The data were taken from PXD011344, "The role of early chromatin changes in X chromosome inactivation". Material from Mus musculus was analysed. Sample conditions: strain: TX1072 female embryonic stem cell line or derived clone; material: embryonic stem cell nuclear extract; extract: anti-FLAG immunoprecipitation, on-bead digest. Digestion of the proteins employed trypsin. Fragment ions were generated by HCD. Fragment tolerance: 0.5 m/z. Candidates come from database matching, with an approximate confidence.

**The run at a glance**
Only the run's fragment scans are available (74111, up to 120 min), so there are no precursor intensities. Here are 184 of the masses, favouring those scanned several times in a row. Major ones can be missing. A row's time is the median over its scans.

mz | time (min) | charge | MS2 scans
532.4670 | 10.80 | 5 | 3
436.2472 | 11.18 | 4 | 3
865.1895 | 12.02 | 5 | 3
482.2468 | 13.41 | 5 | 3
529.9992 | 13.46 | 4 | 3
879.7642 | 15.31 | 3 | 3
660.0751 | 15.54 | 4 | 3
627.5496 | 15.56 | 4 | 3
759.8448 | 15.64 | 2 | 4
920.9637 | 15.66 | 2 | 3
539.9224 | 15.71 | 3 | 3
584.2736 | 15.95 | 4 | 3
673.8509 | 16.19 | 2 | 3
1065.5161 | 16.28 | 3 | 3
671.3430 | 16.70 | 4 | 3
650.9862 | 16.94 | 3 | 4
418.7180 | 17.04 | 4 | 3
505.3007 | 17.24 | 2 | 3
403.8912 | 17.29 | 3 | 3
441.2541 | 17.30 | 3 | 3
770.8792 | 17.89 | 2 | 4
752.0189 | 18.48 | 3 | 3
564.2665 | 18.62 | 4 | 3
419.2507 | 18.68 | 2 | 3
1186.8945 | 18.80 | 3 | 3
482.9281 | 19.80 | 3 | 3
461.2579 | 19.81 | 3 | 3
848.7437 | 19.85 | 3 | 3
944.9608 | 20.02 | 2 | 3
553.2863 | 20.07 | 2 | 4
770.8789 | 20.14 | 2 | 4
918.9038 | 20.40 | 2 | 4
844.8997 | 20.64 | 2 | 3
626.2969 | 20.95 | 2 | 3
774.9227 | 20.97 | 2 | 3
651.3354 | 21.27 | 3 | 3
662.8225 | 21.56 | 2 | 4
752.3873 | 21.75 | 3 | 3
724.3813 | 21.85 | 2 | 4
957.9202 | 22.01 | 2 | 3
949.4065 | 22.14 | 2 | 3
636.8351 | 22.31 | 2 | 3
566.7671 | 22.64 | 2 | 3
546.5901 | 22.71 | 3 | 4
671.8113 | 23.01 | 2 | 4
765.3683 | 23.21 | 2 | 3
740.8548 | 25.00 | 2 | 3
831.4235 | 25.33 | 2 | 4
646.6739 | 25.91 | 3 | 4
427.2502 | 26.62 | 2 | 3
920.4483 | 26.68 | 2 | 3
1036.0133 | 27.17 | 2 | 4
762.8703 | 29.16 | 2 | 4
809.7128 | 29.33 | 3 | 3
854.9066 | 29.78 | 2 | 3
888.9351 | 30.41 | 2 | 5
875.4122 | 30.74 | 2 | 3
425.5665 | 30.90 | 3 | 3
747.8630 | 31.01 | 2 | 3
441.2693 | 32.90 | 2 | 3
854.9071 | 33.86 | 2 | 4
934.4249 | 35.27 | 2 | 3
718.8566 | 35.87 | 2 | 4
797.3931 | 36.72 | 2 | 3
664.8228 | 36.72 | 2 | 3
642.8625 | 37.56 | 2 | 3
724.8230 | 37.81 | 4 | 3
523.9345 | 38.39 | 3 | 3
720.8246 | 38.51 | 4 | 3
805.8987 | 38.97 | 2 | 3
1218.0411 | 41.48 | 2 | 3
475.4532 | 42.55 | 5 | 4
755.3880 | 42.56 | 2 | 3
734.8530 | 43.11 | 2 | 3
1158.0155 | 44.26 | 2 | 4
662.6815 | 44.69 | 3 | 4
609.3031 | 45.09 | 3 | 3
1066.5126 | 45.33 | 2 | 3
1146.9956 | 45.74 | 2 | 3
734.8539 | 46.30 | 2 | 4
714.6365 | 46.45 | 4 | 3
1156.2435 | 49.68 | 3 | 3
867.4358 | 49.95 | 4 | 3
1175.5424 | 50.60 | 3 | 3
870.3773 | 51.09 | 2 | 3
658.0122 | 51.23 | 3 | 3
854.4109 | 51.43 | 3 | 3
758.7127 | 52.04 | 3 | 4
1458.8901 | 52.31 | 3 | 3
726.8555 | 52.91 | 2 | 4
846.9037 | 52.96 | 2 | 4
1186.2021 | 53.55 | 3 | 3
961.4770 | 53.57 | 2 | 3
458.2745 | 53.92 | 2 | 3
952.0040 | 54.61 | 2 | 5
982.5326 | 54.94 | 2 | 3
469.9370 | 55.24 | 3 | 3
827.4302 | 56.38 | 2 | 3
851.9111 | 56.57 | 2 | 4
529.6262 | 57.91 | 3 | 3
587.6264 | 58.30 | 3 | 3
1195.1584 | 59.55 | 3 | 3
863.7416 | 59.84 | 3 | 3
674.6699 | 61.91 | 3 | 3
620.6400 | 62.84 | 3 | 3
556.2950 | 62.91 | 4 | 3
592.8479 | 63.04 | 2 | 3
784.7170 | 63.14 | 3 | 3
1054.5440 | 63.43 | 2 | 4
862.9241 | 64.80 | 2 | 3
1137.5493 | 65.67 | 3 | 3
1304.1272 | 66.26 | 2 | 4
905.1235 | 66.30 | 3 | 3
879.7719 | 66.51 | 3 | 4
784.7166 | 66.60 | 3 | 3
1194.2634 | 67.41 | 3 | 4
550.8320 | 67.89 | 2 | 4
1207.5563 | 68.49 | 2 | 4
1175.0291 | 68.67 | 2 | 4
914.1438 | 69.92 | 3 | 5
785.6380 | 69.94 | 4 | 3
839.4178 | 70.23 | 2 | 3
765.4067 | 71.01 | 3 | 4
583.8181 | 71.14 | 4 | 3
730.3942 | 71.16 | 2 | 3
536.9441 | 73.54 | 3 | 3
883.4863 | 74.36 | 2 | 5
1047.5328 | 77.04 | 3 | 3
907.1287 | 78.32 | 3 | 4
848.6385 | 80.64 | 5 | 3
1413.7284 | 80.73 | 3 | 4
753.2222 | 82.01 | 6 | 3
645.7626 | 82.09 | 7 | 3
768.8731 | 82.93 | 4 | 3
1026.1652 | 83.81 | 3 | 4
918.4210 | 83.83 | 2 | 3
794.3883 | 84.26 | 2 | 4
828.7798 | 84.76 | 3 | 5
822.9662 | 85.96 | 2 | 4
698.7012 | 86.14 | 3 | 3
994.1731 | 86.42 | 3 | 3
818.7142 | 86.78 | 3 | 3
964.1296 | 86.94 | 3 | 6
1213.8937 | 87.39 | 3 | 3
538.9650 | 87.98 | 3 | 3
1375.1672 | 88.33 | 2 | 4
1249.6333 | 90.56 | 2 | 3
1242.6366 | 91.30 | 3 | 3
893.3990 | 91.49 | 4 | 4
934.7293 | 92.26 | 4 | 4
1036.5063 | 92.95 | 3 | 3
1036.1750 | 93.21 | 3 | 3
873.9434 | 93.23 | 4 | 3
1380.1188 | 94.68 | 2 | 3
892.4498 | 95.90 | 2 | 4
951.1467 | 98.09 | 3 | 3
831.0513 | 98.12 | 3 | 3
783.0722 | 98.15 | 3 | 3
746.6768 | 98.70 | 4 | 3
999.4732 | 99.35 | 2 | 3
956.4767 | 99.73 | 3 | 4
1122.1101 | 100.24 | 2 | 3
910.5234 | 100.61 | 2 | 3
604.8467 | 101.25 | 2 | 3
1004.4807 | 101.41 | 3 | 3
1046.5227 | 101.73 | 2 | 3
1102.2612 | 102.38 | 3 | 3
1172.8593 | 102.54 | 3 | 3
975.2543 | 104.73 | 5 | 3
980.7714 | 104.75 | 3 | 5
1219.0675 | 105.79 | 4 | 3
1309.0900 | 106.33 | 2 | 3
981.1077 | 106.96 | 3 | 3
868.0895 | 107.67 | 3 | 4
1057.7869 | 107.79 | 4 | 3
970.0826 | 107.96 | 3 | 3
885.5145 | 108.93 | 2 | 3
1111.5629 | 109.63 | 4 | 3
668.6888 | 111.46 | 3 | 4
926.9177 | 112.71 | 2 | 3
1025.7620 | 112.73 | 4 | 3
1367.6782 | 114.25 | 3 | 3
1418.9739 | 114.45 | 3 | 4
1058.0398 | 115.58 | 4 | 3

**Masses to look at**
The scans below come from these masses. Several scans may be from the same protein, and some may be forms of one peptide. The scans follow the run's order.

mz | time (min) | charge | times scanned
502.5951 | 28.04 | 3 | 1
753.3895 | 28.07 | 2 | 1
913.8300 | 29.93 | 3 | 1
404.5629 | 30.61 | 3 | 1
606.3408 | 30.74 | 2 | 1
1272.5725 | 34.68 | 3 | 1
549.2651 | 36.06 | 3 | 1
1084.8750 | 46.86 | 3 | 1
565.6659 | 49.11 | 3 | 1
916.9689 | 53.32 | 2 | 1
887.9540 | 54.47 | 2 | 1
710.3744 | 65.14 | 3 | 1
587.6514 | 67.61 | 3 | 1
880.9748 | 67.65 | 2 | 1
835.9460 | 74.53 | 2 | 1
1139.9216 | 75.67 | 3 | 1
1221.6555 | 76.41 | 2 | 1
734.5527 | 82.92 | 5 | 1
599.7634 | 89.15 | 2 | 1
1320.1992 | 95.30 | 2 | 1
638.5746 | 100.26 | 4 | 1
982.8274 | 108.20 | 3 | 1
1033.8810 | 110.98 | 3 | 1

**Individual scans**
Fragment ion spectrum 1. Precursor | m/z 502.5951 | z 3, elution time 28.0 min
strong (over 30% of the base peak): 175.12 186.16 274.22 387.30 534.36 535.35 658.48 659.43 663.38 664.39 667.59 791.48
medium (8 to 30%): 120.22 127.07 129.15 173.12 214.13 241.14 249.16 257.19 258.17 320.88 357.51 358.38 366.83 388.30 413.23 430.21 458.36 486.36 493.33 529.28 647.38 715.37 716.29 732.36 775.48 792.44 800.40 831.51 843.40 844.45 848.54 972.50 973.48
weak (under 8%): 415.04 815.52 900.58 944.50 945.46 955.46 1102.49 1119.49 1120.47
Ions assigned:
175.12 y1 +R
274.22 y2 +V
387.30 y3 +I
534.36 y4 +F
663.38 y5 +E
791.48 y6 +Q
848.54 y7 +G
667.59 y11++
173.12 b2 +GD
430.21 b4 +TR
529.28 b5 +V
715.37 b7 +EG
843.40 b8 +Q
972.50 b9 +E
1119.49 b10 +F
257.19 y2-NH3
831.51 y7-NH3
320.88 b6-H2O++
955.46 b9-NH3
1102.49 b10-NH3
815.52 a8
944.50 a9
413.23 b4-NH3 or b8-H2O++
658.48 b6 or y11-H2O++
120.22 imm. F
388.30 y3 isotope
535.35 y4 isotope
664.39 y5 isotope
716.29 b7 isotope
792.44 y6 isotope
844.45 b8 isotope
973.48 b9 isotope
1120.47 b10 isotope
Ranking:
  GDTRVEGQEFIVR (0.99)

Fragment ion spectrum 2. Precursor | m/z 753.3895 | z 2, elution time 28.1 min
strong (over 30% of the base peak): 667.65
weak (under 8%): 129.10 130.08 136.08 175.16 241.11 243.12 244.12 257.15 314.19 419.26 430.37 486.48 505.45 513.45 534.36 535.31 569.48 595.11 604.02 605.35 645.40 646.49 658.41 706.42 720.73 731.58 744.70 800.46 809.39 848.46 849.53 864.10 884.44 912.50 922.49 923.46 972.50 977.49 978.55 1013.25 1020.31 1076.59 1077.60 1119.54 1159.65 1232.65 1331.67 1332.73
Same neutral mass as scan 1, in a different charge state and at about the same time. Recurring here: that scan's b9, b10, y1, y4, y7 and y11++.
Ions assigned:
175.16 y1 +R
534.36 y4 +FIV
848.46 y7 +GQE
977.49 y8 +E
1076.59 y9 +V
667.65 y11++ +TR
658.41 b6
972.50 b9 +GQE
1119.54 b10 +F
1331.67 b12 +IV
645.40 y5-H2O
849.53 y7 isotope
978.55 y8 isotope
1077.60 y9 isotope
1332.73 b12 isotope
Ranking:
  GDTRVEGQEFIVR (0.99)

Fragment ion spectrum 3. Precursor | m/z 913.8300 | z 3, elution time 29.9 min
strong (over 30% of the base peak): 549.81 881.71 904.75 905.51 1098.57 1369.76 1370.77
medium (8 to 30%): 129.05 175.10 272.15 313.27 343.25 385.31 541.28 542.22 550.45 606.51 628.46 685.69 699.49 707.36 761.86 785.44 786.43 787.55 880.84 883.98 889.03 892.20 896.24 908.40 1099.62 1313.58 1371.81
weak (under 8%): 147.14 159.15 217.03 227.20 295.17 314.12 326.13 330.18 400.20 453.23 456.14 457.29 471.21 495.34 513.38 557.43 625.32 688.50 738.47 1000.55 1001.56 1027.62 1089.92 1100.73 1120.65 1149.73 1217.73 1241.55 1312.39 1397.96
Ions assigned:
175.10 y1 +R
785.44 y7
1001.56 y9 +CL
1098.57 y20++
1313.58 y24++
330.18 b3 +LTD
471.21 y4-NH3
761.86 y14-H2O++
685.69 y12++ or b13++
1369.76 y12 or b13
Ranking:
  LTDTIAIREQGNGRLVCLLPSNQAR with an M+1 precursor (0.25)
  LQASLSVAVNSIMSVLTGSTRSSFRK (0.10)

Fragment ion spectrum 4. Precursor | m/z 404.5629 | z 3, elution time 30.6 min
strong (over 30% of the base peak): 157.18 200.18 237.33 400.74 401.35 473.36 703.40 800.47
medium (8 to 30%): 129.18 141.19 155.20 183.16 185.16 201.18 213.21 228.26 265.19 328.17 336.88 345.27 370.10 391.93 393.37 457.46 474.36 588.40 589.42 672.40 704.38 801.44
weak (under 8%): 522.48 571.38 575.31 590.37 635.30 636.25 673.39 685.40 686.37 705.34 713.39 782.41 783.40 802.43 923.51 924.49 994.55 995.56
Ions assigned:
473.36 y4
237.33 y4++
588.40 y5 +D
703.40 y6 +D
800.47 y7 +P
400.74 y7++
457.46 y8++ +L
228.26 b2 +NL
370.10 b7++
129.18 y1-H2O
571.38 y5-NH3
685.40 y6-H2O
782.41 y7-H2O
783.40 y7-NH3
391.93 y7-H2O++
200.18 a2
474.36 y4 isotope
589.42 y5 isotope
704.38 y6 isotope
801.44 y7 isotope
Ranking:
  NLALPDDIRGK (0.99)

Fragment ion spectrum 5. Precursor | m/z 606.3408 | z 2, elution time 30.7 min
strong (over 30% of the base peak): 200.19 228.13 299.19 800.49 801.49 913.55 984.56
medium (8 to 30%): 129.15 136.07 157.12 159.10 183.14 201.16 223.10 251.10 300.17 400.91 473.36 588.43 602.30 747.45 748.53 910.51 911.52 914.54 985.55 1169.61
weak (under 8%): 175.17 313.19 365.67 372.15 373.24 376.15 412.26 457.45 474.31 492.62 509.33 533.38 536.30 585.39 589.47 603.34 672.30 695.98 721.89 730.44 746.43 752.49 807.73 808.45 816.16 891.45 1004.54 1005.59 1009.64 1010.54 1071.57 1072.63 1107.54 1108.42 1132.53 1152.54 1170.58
The same neutral mass as scan 4, in a different charge state and at about the same time. Shared peaks include scan 4's b2, y4, y5, y7, y7++ and y8++.
Ions assigned:
473.36 y4
588.43 y5 +D
800.49 y7 +PD
400.91 y7++
913.55 y8 +L
457.45 y8++
984.56 y9 +A
228.13 b2 +NL
299.19 b3 +A
412.26 b4 +L
509.33 b5 +P
129.15 y1-H2O
200.19 a2
474.31 y4 isotope
589.47 y5 isotope
801.49 y7 isotope
914.54 y8 isotope
985.55 y9 isotope
Ranking:
  NLALPDDIRGK (0.99)

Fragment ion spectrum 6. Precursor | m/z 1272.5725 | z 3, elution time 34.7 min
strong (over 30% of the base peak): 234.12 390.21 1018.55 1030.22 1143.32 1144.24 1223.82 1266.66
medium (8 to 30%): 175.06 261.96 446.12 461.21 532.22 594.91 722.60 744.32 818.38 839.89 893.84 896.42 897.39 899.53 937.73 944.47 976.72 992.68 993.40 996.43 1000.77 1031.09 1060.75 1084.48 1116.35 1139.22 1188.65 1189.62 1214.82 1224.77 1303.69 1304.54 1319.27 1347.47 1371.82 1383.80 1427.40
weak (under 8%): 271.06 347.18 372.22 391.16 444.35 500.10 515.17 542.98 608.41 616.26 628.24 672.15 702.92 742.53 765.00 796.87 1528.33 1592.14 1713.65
Ions assigned:
175.06 y1 +R
446.12 y4 +SPS
1084.48 y10
542.98 y10++
672.15 y12++ +EE
722.60 y13++ +T
1383.80 y25++
1427.40 y26++ +S
1018.55 y28+++ +SI
1592.14 y29++ +E
1713.65 y32++ +AAT
390.21 b3 +NFQ
461.21 b4 +A
532.22 b5 +A
372.22 b3-H2O
444.35 b4-NH3
515.17 b5-NH3
616.26 b6-NH3
744.32 b7-H2O
944.47 b9-H2O
992.68 b19-H2O++
234.12 a2
261.96 b2 or y2
391.16 b3 isotope
Ranking:
  NFQAATESISNSENIHNGSLEQTEEPETSSHSPSR with an M+1 precursor (0.40)
  NFQAATESISNSENIHN(+0.98)GSLEQTEEPETSSHSPSR (0.35)
  NFQAATESISNSEN(+0.98)IHNGSLEQTEEPETSSHSPSR (0.05)
  NFQAATESISN(+0.98)SENIHNGSLEQTEEPETSSHSPSR (0.05)

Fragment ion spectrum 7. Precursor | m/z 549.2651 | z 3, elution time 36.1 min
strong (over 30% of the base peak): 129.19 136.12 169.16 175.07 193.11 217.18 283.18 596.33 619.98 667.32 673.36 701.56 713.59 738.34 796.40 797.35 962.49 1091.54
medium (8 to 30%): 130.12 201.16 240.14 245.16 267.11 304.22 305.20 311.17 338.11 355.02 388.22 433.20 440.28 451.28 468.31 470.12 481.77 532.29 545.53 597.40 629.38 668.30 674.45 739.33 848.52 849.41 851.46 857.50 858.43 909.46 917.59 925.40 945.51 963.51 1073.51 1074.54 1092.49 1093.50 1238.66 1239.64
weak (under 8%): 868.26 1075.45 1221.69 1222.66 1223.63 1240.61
Ions assigned:
388.22 y3 +KLK
848.52 y7
962.49 y8 +N
481.77 y8++
1091.54 y9 +E
1238.66 y10 +F
619.98 y10++
701.56 y11++ +Y
245.16 b2 +LM
129.19 y1-H2O
629.38 y5-NH3
945.51 y8-NH3
1074.54 y9-NH3
1221.69 y10-NH3
217.18 a2
136.12 imm. Y
963.51 y8 isotope
1075.45 y9-NH3 isotope
1092.49 y9 isotope
1222.66 y10-NH3 isotope
1239.64 y10 isotope
Ranking:
  LMYFENDSEEKLK (0.99)

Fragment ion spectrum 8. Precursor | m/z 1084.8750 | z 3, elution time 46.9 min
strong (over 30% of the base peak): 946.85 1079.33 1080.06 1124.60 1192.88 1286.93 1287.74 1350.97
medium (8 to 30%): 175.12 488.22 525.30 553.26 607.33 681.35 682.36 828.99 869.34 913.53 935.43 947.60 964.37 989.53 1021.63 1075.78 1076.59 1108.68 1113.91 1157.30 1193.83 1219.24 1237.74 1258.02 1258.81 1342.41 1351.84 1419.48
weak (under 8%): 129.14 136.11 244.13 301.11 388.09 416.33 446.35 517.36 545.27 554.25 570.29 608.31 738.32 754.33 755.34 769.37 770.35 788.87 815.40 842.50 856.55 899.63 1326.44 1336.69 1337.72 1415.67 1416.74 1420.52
Ions assigned:
175.12 y1 +R
446.35 y4 +LAS
935.43 y17++
964.37 y18++ +G
1113.91 y21++ +GLE
1157.30 y22++ +S
1192.88 y23++ +A
1258.02 y24++ +M
1286.93 y25++ +G
1350.97 y26++ +Q
1419.48 y27++ +H
946.85 y27+++
989.53 y28+++ +E
416.33 b4
553.26 b5 +H
681.35 b6 +Q
738.32 b7 +G
869.34 b8 +M
1326.44 b13
856.55 b17++
1124.60 b22++
244.13 y2-H2O
769.37 b16-H2O++
388.09 a4
525.30 a5
554.25 b5 isotope
682.36 b6 isotope
Ranking:
  SAQEHQGMASGLEGTARPNILVSQTNELASR (0.90)

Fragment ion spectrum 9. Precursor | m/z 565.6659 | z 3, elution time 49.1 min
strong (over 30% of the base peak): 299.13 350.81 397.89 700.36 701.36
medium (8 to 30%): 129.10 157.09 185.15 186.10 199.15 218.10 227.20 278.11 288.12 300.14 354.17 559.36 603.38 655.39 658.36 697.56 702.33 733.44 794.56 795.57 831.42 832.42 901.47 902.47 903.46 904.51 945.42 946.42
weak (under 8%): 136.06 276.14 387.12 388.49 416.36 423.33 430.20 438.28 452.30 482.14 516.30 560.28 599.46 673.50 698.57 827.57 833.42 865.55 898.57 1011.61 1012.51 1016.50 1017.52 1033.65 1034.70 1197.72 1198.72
Ions assigned:
697.56 y6
794.56 y7 +P
397.89 y7++
865.55 y8 +A
482.14 y9++ +P
1033.65 y10 +A
655.39 y12++ +FK
288.12 b3 +DDG
387.12 b4 +V
733.44 b7 +FKA
901.47 b9 +PA
129.10 y1-H2O
516.30 b5-H2O
698.57 y6 isotope
795.57 y7 isotope
Ranking:
  DDGVFKAPAPPLKVIK (0.90)

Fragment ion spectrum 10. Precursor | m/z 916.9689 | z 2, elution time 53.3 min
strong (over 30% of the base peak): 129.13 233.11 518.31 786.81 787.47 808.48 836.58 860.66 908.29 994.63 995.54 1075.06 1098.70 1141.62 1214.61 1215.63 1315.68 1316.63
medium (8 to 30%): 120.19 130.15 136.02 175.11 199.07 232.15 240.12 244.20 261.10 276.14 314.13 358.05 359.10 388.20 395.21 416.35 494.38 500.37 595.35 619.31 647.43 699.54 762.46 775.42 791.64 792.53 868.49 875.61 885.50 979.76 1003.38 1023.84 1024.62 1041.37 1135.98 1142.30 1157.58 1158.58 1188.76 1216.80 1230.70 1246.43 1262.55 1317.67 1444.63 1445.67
Ions assigned:
175.11 y1 +R
232.15 y2 +G
395.21 y3 +Y
494.38 y4 +V
595.35 y5 +T
808.48 y7 +NV
994.63 y8 +W
1157.58 y9 +Y
1214.61 y10 +G
1315.68 y11 +T
1444.63 y12 +E
786.81 y13++ +K
860.66 y14++ +F
261.10 b2 +IF
518.31 b4 +KE
619.31 b5 +T
500.37 b4-H2O
233.11 a2
908.29 parent-H2O++
120.19 imm. F
136.02 imm. Y
995.54 y8 isotope
1158.58 y9 isotope
1215.63 y10 isotope
1316.63 y11 isotope
Ranking:
  IFKETGYWNVTVYGR (0.99)

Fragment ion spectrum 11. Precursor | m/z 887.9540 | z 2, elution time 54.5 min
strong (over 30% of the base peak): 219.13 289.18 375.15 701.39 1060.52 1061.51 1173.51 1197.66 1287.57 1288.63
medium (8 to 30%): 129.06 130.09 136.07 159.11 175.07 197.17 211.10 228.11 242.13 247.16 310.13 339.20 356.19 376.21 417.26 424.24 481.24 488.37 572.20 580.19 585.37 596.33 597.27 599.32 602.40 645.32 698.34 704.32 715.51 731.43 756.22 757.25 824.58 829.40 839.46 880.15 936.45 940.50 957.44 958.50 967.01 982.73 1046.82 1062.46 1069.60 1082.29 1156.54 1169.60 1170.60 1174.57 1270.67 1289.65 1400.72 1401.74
Ions assigned:
175.07 y1 +R
289.18 y3 +GG
417.26 y4 +Q
701.39 y7 +GNI
829.40 y8 +Q
957.44 y9 +Q
1060.52 y10 +C
1173.51 y11 +I
1287.57 y12 +N
1400.72 y13 +L
247.16 b2 +FV
375.15 b3 +Q
488.37 b4 +L
602.40 b5 +N
715.51 b6 +I
940.50 y9-NH3
1156.54 y11-NH3
585.37 b5-NH3
698.34 b6-NH3
219.13 a2
376.21 b3 isotope
958.50 y9 isotope
1061.51 y10 isotope
1174.57 y11 isotope
1288.63 y12 isotope
1401.74 y13 isotope
Ranking:
  FVQLNICQQGNIQGGR (0.99)

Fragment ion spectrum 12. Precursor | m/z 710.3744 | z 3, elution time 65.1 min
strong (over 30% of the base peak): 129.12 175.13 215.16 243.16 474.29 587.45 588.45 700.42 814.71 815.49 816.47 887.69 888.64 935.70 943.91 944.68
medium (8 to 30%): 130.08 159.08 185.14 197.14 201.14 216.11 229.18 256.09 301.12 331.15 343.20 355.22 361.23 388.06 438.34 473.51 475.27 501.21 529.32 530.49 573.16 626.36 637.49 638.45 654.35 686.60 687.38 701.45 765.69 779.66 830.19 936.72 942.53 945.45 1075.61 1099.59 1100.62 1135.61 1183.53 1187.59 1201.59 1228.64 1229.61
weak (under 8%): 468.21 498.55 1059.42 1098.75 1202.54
Ions assigned:
175.13 y1 +R
361.23 y3 +AD
474.29 y4 +L
587.45 y5 +I
700.42 y6 +I
815.49 y7 +D
1099.59 y10 +NGI
1228.64 y11 +E
830.19 y15++
887.69 y16++ +D
943.91 y17++ +I
243.16 b2 +EI
573.16 b10++
1201.59 b11 +G
343.20 y3-H2O
215.16 a2
475.27 y4 isotope
588.45 y5 isotope
816.47 y7 isotope
1100.62 y10 isotope
1202.54 b11 isotope
Ranking:
  EIIDNTSKENGIDIILADR (0.99)

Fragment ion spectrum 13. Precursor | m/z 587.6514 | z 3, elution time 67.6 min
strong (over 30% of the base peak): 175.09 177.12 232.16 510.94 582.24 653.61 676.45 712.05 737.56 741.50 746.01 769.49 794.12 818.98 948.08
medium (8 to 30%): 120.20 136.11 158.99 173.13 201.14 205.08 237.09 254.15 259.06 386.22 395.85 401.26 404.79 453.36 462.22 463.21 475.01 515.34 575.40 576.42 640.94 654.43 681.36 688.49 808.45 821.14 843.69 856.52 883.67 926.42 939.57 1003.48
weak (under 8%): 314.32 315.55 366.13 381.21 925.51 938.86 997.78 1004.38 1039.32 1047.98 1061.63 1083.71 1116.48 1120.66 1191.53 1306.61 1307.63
Ions assigned:
175.09 y1 +R
401.26 y3 +LL
201.14 y3++
515.34 y4 +N
741.50 y6 +LL
856.52 y7 +D
688.49 y11++
746.01 y12++ +D
136.11 b2++ +NR
386.22 b3 +D
395.85 b6++ +TFR
453.36 b7++ +D
510.94 b8++ +D
737.56 b12++
794.12 b13++ +L
254.15 b2-NH3
1116.48 b9-NH3
120.20 imm. F
Ranking:
  NRDTFRDDLLNLLR (0.99)

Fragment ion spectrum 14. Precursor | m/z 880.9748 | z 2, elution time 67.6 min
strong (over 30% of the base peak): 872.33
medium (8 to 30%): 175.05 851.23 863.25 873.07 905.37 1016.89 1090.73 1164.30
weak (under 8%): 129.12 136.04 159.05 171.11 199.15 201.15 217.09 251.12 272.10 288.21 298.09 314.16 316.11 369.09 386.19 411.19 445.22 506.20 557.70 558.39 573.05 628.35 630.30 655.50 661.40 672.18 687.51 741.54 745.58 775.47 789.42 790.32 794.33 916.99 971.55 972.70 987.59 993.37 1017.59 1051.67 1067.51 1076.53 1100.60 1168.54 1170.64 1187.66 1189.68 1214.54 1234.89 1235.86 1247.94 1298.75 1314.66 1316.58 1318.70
Same neutral mass as scan 13, at another charge and at about the same time. The peaks in common include that scan's b3, y1 and y6.
Ions assigned:
175.05 y1 +R
288.21 y2 +L
628.35 y5 +LNL
741.54 y6 +L
971.55 y8 +DD
386.19 b3 +NRD
905.37 b7
369.09 b3-NH3
872.33 parent-H2O++
Ranking:
  NRDTFRDDLLNLLR (0.99)

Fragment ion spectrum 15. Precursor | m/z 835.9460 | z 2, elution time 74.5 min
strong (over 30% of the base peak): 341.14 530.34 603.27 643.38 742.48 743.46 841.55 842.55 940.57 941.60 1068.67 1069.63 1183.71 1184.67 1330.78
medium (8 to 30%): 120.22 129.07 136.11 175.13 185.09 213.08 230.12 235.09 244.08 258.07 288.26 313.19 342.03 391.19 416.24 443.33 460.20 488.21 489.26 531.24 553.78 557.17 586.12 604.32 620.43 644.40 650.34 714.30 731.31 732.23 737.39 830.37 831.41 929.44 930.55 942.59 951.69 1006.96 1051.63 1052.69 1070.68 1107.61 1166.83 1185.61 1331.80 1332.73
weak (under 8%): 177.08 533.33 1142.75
Ions assigned:
175.13 y1 +R
288.26 y2 +L
416.24 y3 +Q
530.34 y4 +N
643.38 y5 +L
742.48 y6 +V
841.55 y7 +V
940.57 y8 +V
1068.67 y9 +Q
1183.71 y10 +D
1330.78 y11 +F
213.08 b2 +PD
341.14 b3 +Q
488.21 b4 +F
603.27 b5 +D
731.31 b6 +Q
830.37 b7 +V
929.44 b8 +V
1051.63 y9-NH3
714.30 b6-NH3
185.09 a2
313.19 a3
460.20 a4
120.22 imm. F
489.26 b4 isotope
604.32 b5 isotope
644.40 y5 isotope
743.46 y6 isotope
831.41 b7 isotope
842.55 y7 isotope
930.55 b8 isotope
941.60 y8 isotope
1052.69 y9-NH3 isotope
1069.63 y9 isotope
1184.67 y10 isotope
1331.80 y11 isotope
Ranking:
  PDQFDQVVVLNQLR (0.99)

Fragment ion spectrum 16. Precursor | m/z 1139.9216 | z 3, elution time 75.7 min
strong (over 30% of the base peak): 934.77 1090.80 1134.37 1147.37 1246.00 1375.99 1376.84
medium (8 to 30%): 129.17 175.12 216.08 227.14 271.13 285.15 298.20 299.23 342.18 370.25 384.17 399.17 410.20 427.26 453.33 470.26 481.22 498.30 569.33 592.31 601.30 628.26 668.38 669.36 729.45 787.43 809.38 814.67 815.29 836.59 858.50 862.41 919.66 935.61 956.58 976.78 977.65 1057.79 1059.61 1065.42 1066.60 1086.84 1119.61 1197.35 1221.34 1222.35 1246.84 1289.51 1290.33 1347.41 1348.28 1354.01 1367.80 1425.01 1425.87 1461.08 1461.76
Ions assigned:
175.12 y1 +R
729.45 y6
858.50 y7 +E
919.66 y17++
1090.80 y20++ +NID
1147.37 y21++ +L
1347.41 y24++ +DWV
1375.99 y25++ +G
1461.08 y27++ +AV
271.13 b3 +AAQ
342.18 b4 +A
399.17 b5 +G
498.30 b6 +V
569.33 b7 +A
668.38 b8 +V
481.22 b6-NH3
470.26 a6
976.78 b20++ or y18++
1134.37 parent-H2O+++
Ranking:
  AAQAGVAVGDWVLNIDGENAGSLTHIEAQNKIR (0.90)

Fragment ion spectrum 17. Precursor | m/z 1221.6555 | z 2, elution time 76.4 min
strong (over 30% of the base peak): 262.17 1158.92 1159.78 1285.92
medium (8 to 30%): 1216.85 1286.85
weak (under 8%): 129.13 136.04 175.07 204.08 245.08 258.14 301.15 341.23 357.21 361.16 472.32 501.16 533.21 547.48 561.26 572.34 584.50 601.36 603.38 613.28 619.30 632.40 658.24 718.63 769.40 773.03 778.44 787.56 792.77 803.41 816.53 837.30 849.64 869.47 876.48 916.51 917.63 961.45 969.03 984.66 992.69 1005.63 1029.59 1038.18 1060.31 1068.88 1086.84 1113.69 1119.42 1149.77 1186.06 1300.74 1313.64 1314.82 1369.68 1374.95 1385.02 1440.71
Ions assigned:
175.07 y1 +R
262.17 y2 +S
803.41 y7
1300.74 y12
601.36 b5
787.56 b7 +GE
916.51 b8 +E
1029.59 b9 +I
245.08 y2-NH3
769.40 b7-H2O
917.63 b8 isotope
Ranking:
  SMILRGEEILTPLSVQQAVDSR (0.90)

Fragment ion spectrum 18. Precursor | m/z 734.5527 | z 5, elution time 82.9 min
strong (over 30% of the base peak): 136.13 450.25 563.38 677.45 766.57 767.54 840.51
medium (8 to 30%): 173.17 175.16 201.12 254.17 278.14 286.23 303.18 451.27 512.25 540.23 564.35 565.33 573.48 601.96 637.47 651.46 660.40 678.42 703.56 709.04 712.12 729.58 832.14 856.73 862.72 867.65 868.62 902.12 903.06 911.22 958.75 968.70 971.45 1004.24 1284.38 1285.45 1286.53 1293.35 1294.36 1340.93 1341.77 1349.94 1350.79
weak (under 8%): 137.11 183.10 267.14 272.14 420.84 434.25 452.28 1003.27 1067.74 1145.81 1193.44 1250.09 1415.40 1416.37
Ions assigned:
175.16 y1 +R
303.18 y2 +Q
450.25 y3 +F
563.38 y4 +L
677.45 y5 +N
840.51 y6 +Y
420.84 y6++
971.45 y7 +M
968.70 y17++
1004.24 y18++ +A
201.12 b2 +VT
272.14 b3 +A
540.23 b5 +MH
637.47 b6 +P
573.48 b10++
601.96 b11++ +G
651.46 b12++ +V
709.04 b13++ +D
766.57 b14++ +D
832.14 b15++ +M
867.65 b16++ +A
911.22 b17++ +S
1003.27 b19++ +LA
1067.74 b20++ +E
1293.35 b25++
862.72 b25+++
1349.94 b26++ +I
1415.40 b27++ +M
286.23 y2-NH3
660.40 y5-NH3
183.10 b2-H2O
254.17 b3-H2O
902.12 b17-H2O++
1284.38 b25-H2O++
1340.93 b26-H2O++
173.17 a2
512.25 a5
712.12 y12++ or b20+++
136.13 imm. Y
451.27 y3 isotope
564.35 y4 isotope
678.42 y5 isotope
Ranking:
  VTAMHPLHEEGVDDMASLAELHGGSIMYNLFQR (0.99)

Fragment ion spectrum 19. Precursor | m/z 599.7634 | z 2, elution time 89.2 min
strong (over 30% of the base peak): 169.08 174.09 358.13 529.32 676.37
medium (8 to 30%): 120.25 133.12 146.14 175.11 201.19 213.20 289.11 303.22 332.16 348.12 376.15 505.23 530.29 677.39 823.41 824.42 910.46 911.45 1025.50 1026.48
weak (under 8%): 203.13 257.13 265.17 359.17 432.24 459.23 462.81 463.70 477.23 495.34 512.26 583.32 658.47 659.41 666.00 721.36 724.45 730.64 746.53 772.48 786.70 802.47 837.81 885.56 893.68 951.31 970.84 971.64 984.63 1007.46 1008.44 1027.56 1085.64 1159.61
Ions assigned:
175.11 y1 +R
303.22 y3 +GA
432.24 y4 +E
529.32 y5 +P
265.17 y5++
676.37 y6 +F
823.41 y7 +F
910.46 y8 +S
1025.50 y9 +D
174.09 b1 +(+42.01)-M
289.11 b2 +D
376.15 b3 +S
512.26 y5-NH3
658.47 y6-H2O
659.41 y6-NH3
358.13 b3-H2O
505.23 b4-H2O
146.14 a1
348.12 a3
495.34 a4
120.25 imm. F
359.17 b3-H2O isotope
530.29 y5 isotope
677.39 y6 isotope
824.42 y7 isotope
911.45 y8 isotope
1026.48 y9 isotope
Ranking:
  (+42.01)-MDSFFPEGAR (0.99)

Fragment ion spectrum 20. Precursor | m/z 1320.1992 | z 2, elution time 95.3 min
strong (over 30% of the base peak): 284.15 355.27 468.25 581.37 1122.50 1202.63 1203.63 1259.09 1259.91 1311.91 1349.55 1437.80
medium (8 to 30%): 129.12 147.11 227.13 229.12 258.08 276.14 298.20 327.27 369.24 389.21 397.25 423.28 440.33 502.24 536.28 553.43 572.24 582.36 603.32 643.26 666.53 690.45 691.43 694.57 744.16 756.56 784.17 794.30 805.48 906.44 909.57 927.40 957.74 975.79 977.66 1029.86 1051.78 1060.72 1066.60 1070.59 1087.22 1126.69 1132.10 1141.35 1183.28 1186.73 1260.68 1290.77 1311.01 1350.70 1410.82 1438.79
Ions assigned:
147.11 y1 +K
276.14 y2 +E
389.21 y3 +L
502.24 y4 +L
603.32 y5 +T
690.45 y6 +S
805.48 y7 +D
906.44 y8 +T
977.66 y9 +A
1202.63 y11 +PQ
1349.55 y12 +F
744.16 y13++ +H
1122.50 y20++
284.15 b3 +LGL
397.25 b4 +L
468.25 b5 +A
581.37 b6 +L
694.57 b7 +I
1066.60 b10 +NEE
1290.77 b12 +SH
1437.80 b13 +F
129.12 y1-H2O
258.08 y2-H2O
369.24 a4
440.33 a5
553.43 a6
909.57 a9
666.53 a7 or y12-H2O++
1311.01 parent-H2O++
582.36 b6 isotope
691.43 y6 isotope
1203.63 y11 isotope
1350.70 y12 isotope
1438.79 b13 isotope
Ranking:
  LGLLALINEESHFPQATDSTLLEK (0.99)

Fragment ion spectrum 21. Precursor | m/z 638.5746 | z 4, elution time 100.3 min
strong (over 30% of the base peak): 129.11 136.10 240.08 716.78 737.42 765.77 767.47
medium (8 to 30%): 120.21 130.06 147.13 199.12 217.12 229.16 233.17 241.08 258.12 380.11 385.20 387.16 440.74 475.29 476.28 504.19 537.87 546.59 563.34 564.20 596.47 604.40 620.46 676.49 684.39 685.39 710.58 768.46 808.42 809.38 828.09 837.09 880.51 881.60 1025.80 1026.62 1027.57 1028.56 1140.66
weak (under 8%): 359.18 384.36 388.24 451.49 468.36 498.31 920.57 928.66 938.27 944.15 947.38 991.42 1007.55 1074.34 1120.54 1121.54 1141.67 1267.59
Ions assigned:
147.13 y1 +K
475.29 y4 +SLK
604.40 y5 +E
767.47 y6 +Y
384.36 y6++
880.51 y7 +I
440.74 y7++
1027.57 y8 +F
1140.66 y9 +L
1025.80 y17++
684.39 y17+++
1074.34 y18++ +P
716.78 y18+++
765.77 y19+++ +F
258.12 b2 +EQ
920.57 b8
129.11 y1-H2O
240.08 b2-H2O
387.16 b3-H2O
120.21 imm. F
136.10 imm. Y
768.46 y6 isotope
1028.56 y8 isotope
1141.67 y9 isotope
Ranking:
  EQFPGTEMEKYALFIYESLKK (0.99)

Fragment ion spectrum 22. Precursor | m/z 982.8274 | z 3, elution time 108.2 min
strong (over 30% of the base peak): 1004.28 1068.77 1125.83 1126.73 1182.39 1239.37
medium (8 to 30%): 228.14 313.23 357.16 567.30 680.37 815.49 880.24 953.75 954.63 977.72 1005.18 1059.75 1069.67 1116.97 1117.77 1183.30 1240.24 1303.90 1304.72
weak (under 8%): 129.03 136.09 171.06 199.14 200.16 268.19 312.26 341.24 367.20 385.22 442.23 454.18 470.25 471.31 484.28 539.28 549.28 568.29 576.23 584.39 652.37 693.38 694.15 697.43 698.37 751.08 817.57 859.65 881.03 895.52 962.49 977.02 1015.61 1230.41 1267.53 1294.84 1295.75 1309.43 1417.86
Ions assigned:
576.23 y5
693.38 y12++
815.49 y14++ +ED
880.24 y15++ +E
953.75 y16++ +F
1004.28 y17++ +T
1068.77 y18++ +E
1125.83 y19++ +N
1182.39 y20++ +L
1239.37 y21++ +N
1303.90 y22++ +E
171.06 b2 +IG
228.14 b3 +G
341.24 b4 +L
470.25 b5 +E
584.39 b6 +N
697.43 b7 +L
1059.75 y18-H2O++
567.30 b6-NH3
680.37 b7-NH3
313.23 a4
442.23 a5
1116.97 y19-H2O++ or y19-NH3++
977.02 parent-H2O+++
568.29 b6-NH3 isotope
Ranking:
  IGGLENLNETFEEDIIQSVLRPSNCR (0.99)

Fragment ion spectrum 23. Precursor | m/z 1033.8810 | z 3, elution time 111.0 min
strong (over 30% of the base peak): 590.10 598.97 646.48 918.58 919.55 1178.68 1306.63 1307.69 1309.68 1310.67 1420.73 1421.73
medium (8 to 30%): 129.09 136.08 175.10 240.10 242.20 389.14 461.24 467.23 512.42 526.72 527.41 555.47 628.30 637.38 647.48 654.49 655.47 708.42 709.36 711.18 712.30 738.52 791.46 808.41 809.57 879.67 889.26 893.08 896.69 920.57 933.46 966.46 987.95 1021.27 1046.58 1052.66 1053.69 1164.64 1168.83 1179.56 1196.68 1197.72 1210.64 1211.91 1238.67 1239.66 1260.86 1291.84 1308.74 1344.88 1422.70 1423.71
Ions assigned:
175.10 y1 +R
467.23 y3 +YE
637.38 y5 +GL
708.42 y6 +A
918.58 y8 +PI
1046.58 y9 +Q
1306.63 y11 +PY
1420.73 y12 +N
512.42 b4
1052.66 b8
526.72 b8++
555.47 b9++ +G
598.97 b10++ +S
1309.68 b11 +I
655.47 b11++
1260.86 b23++
1178.68 b10-H2O
738.52 b13-H2O++
129.09 a1
1196.68 b10 or b21++
136.08 imm. Y
919.55 y8 isotope
1179.56 b10-H2O isotope
1310.67 b11 isotope
1421.73 y12 isotope
Ranking:
  RNQIYTYIGSIIASVNPYQPIAGLYER (0.99)

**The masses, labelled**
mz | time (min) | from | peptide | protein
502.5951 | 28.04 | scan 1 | GDTRVEGQEFIVR | Myo10
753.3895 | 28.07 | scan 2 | GDTRVEGQEFIVR | Myo10
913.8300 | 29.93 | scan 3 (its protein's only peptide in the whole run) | LTDTIAIREQGNGRLVCLLPSNQAR with an M+1 precursor (only a guess) | Marf1, if the peptide is right (rests on one peptide)
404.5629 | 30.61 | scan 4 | NLALPDDIRGK | Myo10
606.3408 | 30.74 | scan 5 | NLALPDDIRGK | Myo10
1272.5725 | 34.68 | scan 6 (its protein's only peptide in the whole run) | NFQAATESISNSENIHNGSLEQTEEPETSSHSPSR with an M+1 precursor (uncertain) | Fam193a (rests on one peptide)
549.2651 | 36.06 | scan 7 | LMYFENDSEEKLK | Myo10
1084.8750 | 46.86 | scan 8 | SAQEHQGMASGLEGTARPNILVSQTNELASR | Tcf20
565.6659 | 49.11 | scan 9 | DDGVFKAPAPPLKVIK | Wapl
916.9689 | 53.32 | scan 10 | IFKETGYWNVTVYGR | Myo10
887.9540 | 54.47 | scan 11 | FVQLNICQQGNIQGGR | Myo10
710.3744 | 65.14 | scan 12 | EIIDNTSKENGIDIILADR | Myo10
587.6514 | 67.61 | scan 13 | NRDTFRDDLLNLLR | Myo10
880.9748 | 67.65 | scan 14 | NRDTFRDDLLNLLR | Myo10
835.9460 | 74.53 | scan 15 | PDQFDQVVVLNQLR | Myo10
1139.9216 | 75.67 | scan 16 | AAQAGVAVGDWVLNIDGENAGSLTHIEAQNKIR | Pdlim7
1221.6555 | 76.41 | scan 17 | SMILRGEEILTPLSVQQAVDSR | Myo10
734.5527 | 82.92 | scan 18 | VTAMHPLHEEGVDDMASLAELHGGSIMYNLFQR | Myo10
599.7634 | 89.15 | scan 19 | (+42.01)-MDSFFPEGAR | Myo10
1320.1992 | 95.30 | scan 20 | LGLLALINEESHFPQATDSTLLEK | Myo10
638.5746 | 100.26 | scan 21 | EQFPGTEMEKYALFIYESLKK | Myo10
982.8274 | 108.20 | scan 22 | IGGLENLNETFEEDIIQSVLRPSNCR | Wapl
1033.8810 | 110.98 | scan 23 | RNQIYTYIGSIIASVNPYQPIAGLYER | Myo10

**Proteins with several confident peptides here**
- Scans 1, 2, 4, 5, 7, 10, 11, 12, 13, 14, 15, 17, 18, 19, 20, 21 and 23: 14 peptides of Unconventional myosin-X (Myo10, F8VQB6). These scans cover residues 1-10, 54-86, 89-115, 224-239, 377-398, 500-523, 564-577, 645-658, 692-702, 1250-1262, 1272-1290, 1388-1400, 1461-1475 and 1662-1682 of its 2062 residues.
- Scans 9 and 22: 2 peptides of Wings apart-like protein homolog (Wapl, Q65Z40). These scans cover residues 277-302 and 601-616 of its 1200 residues.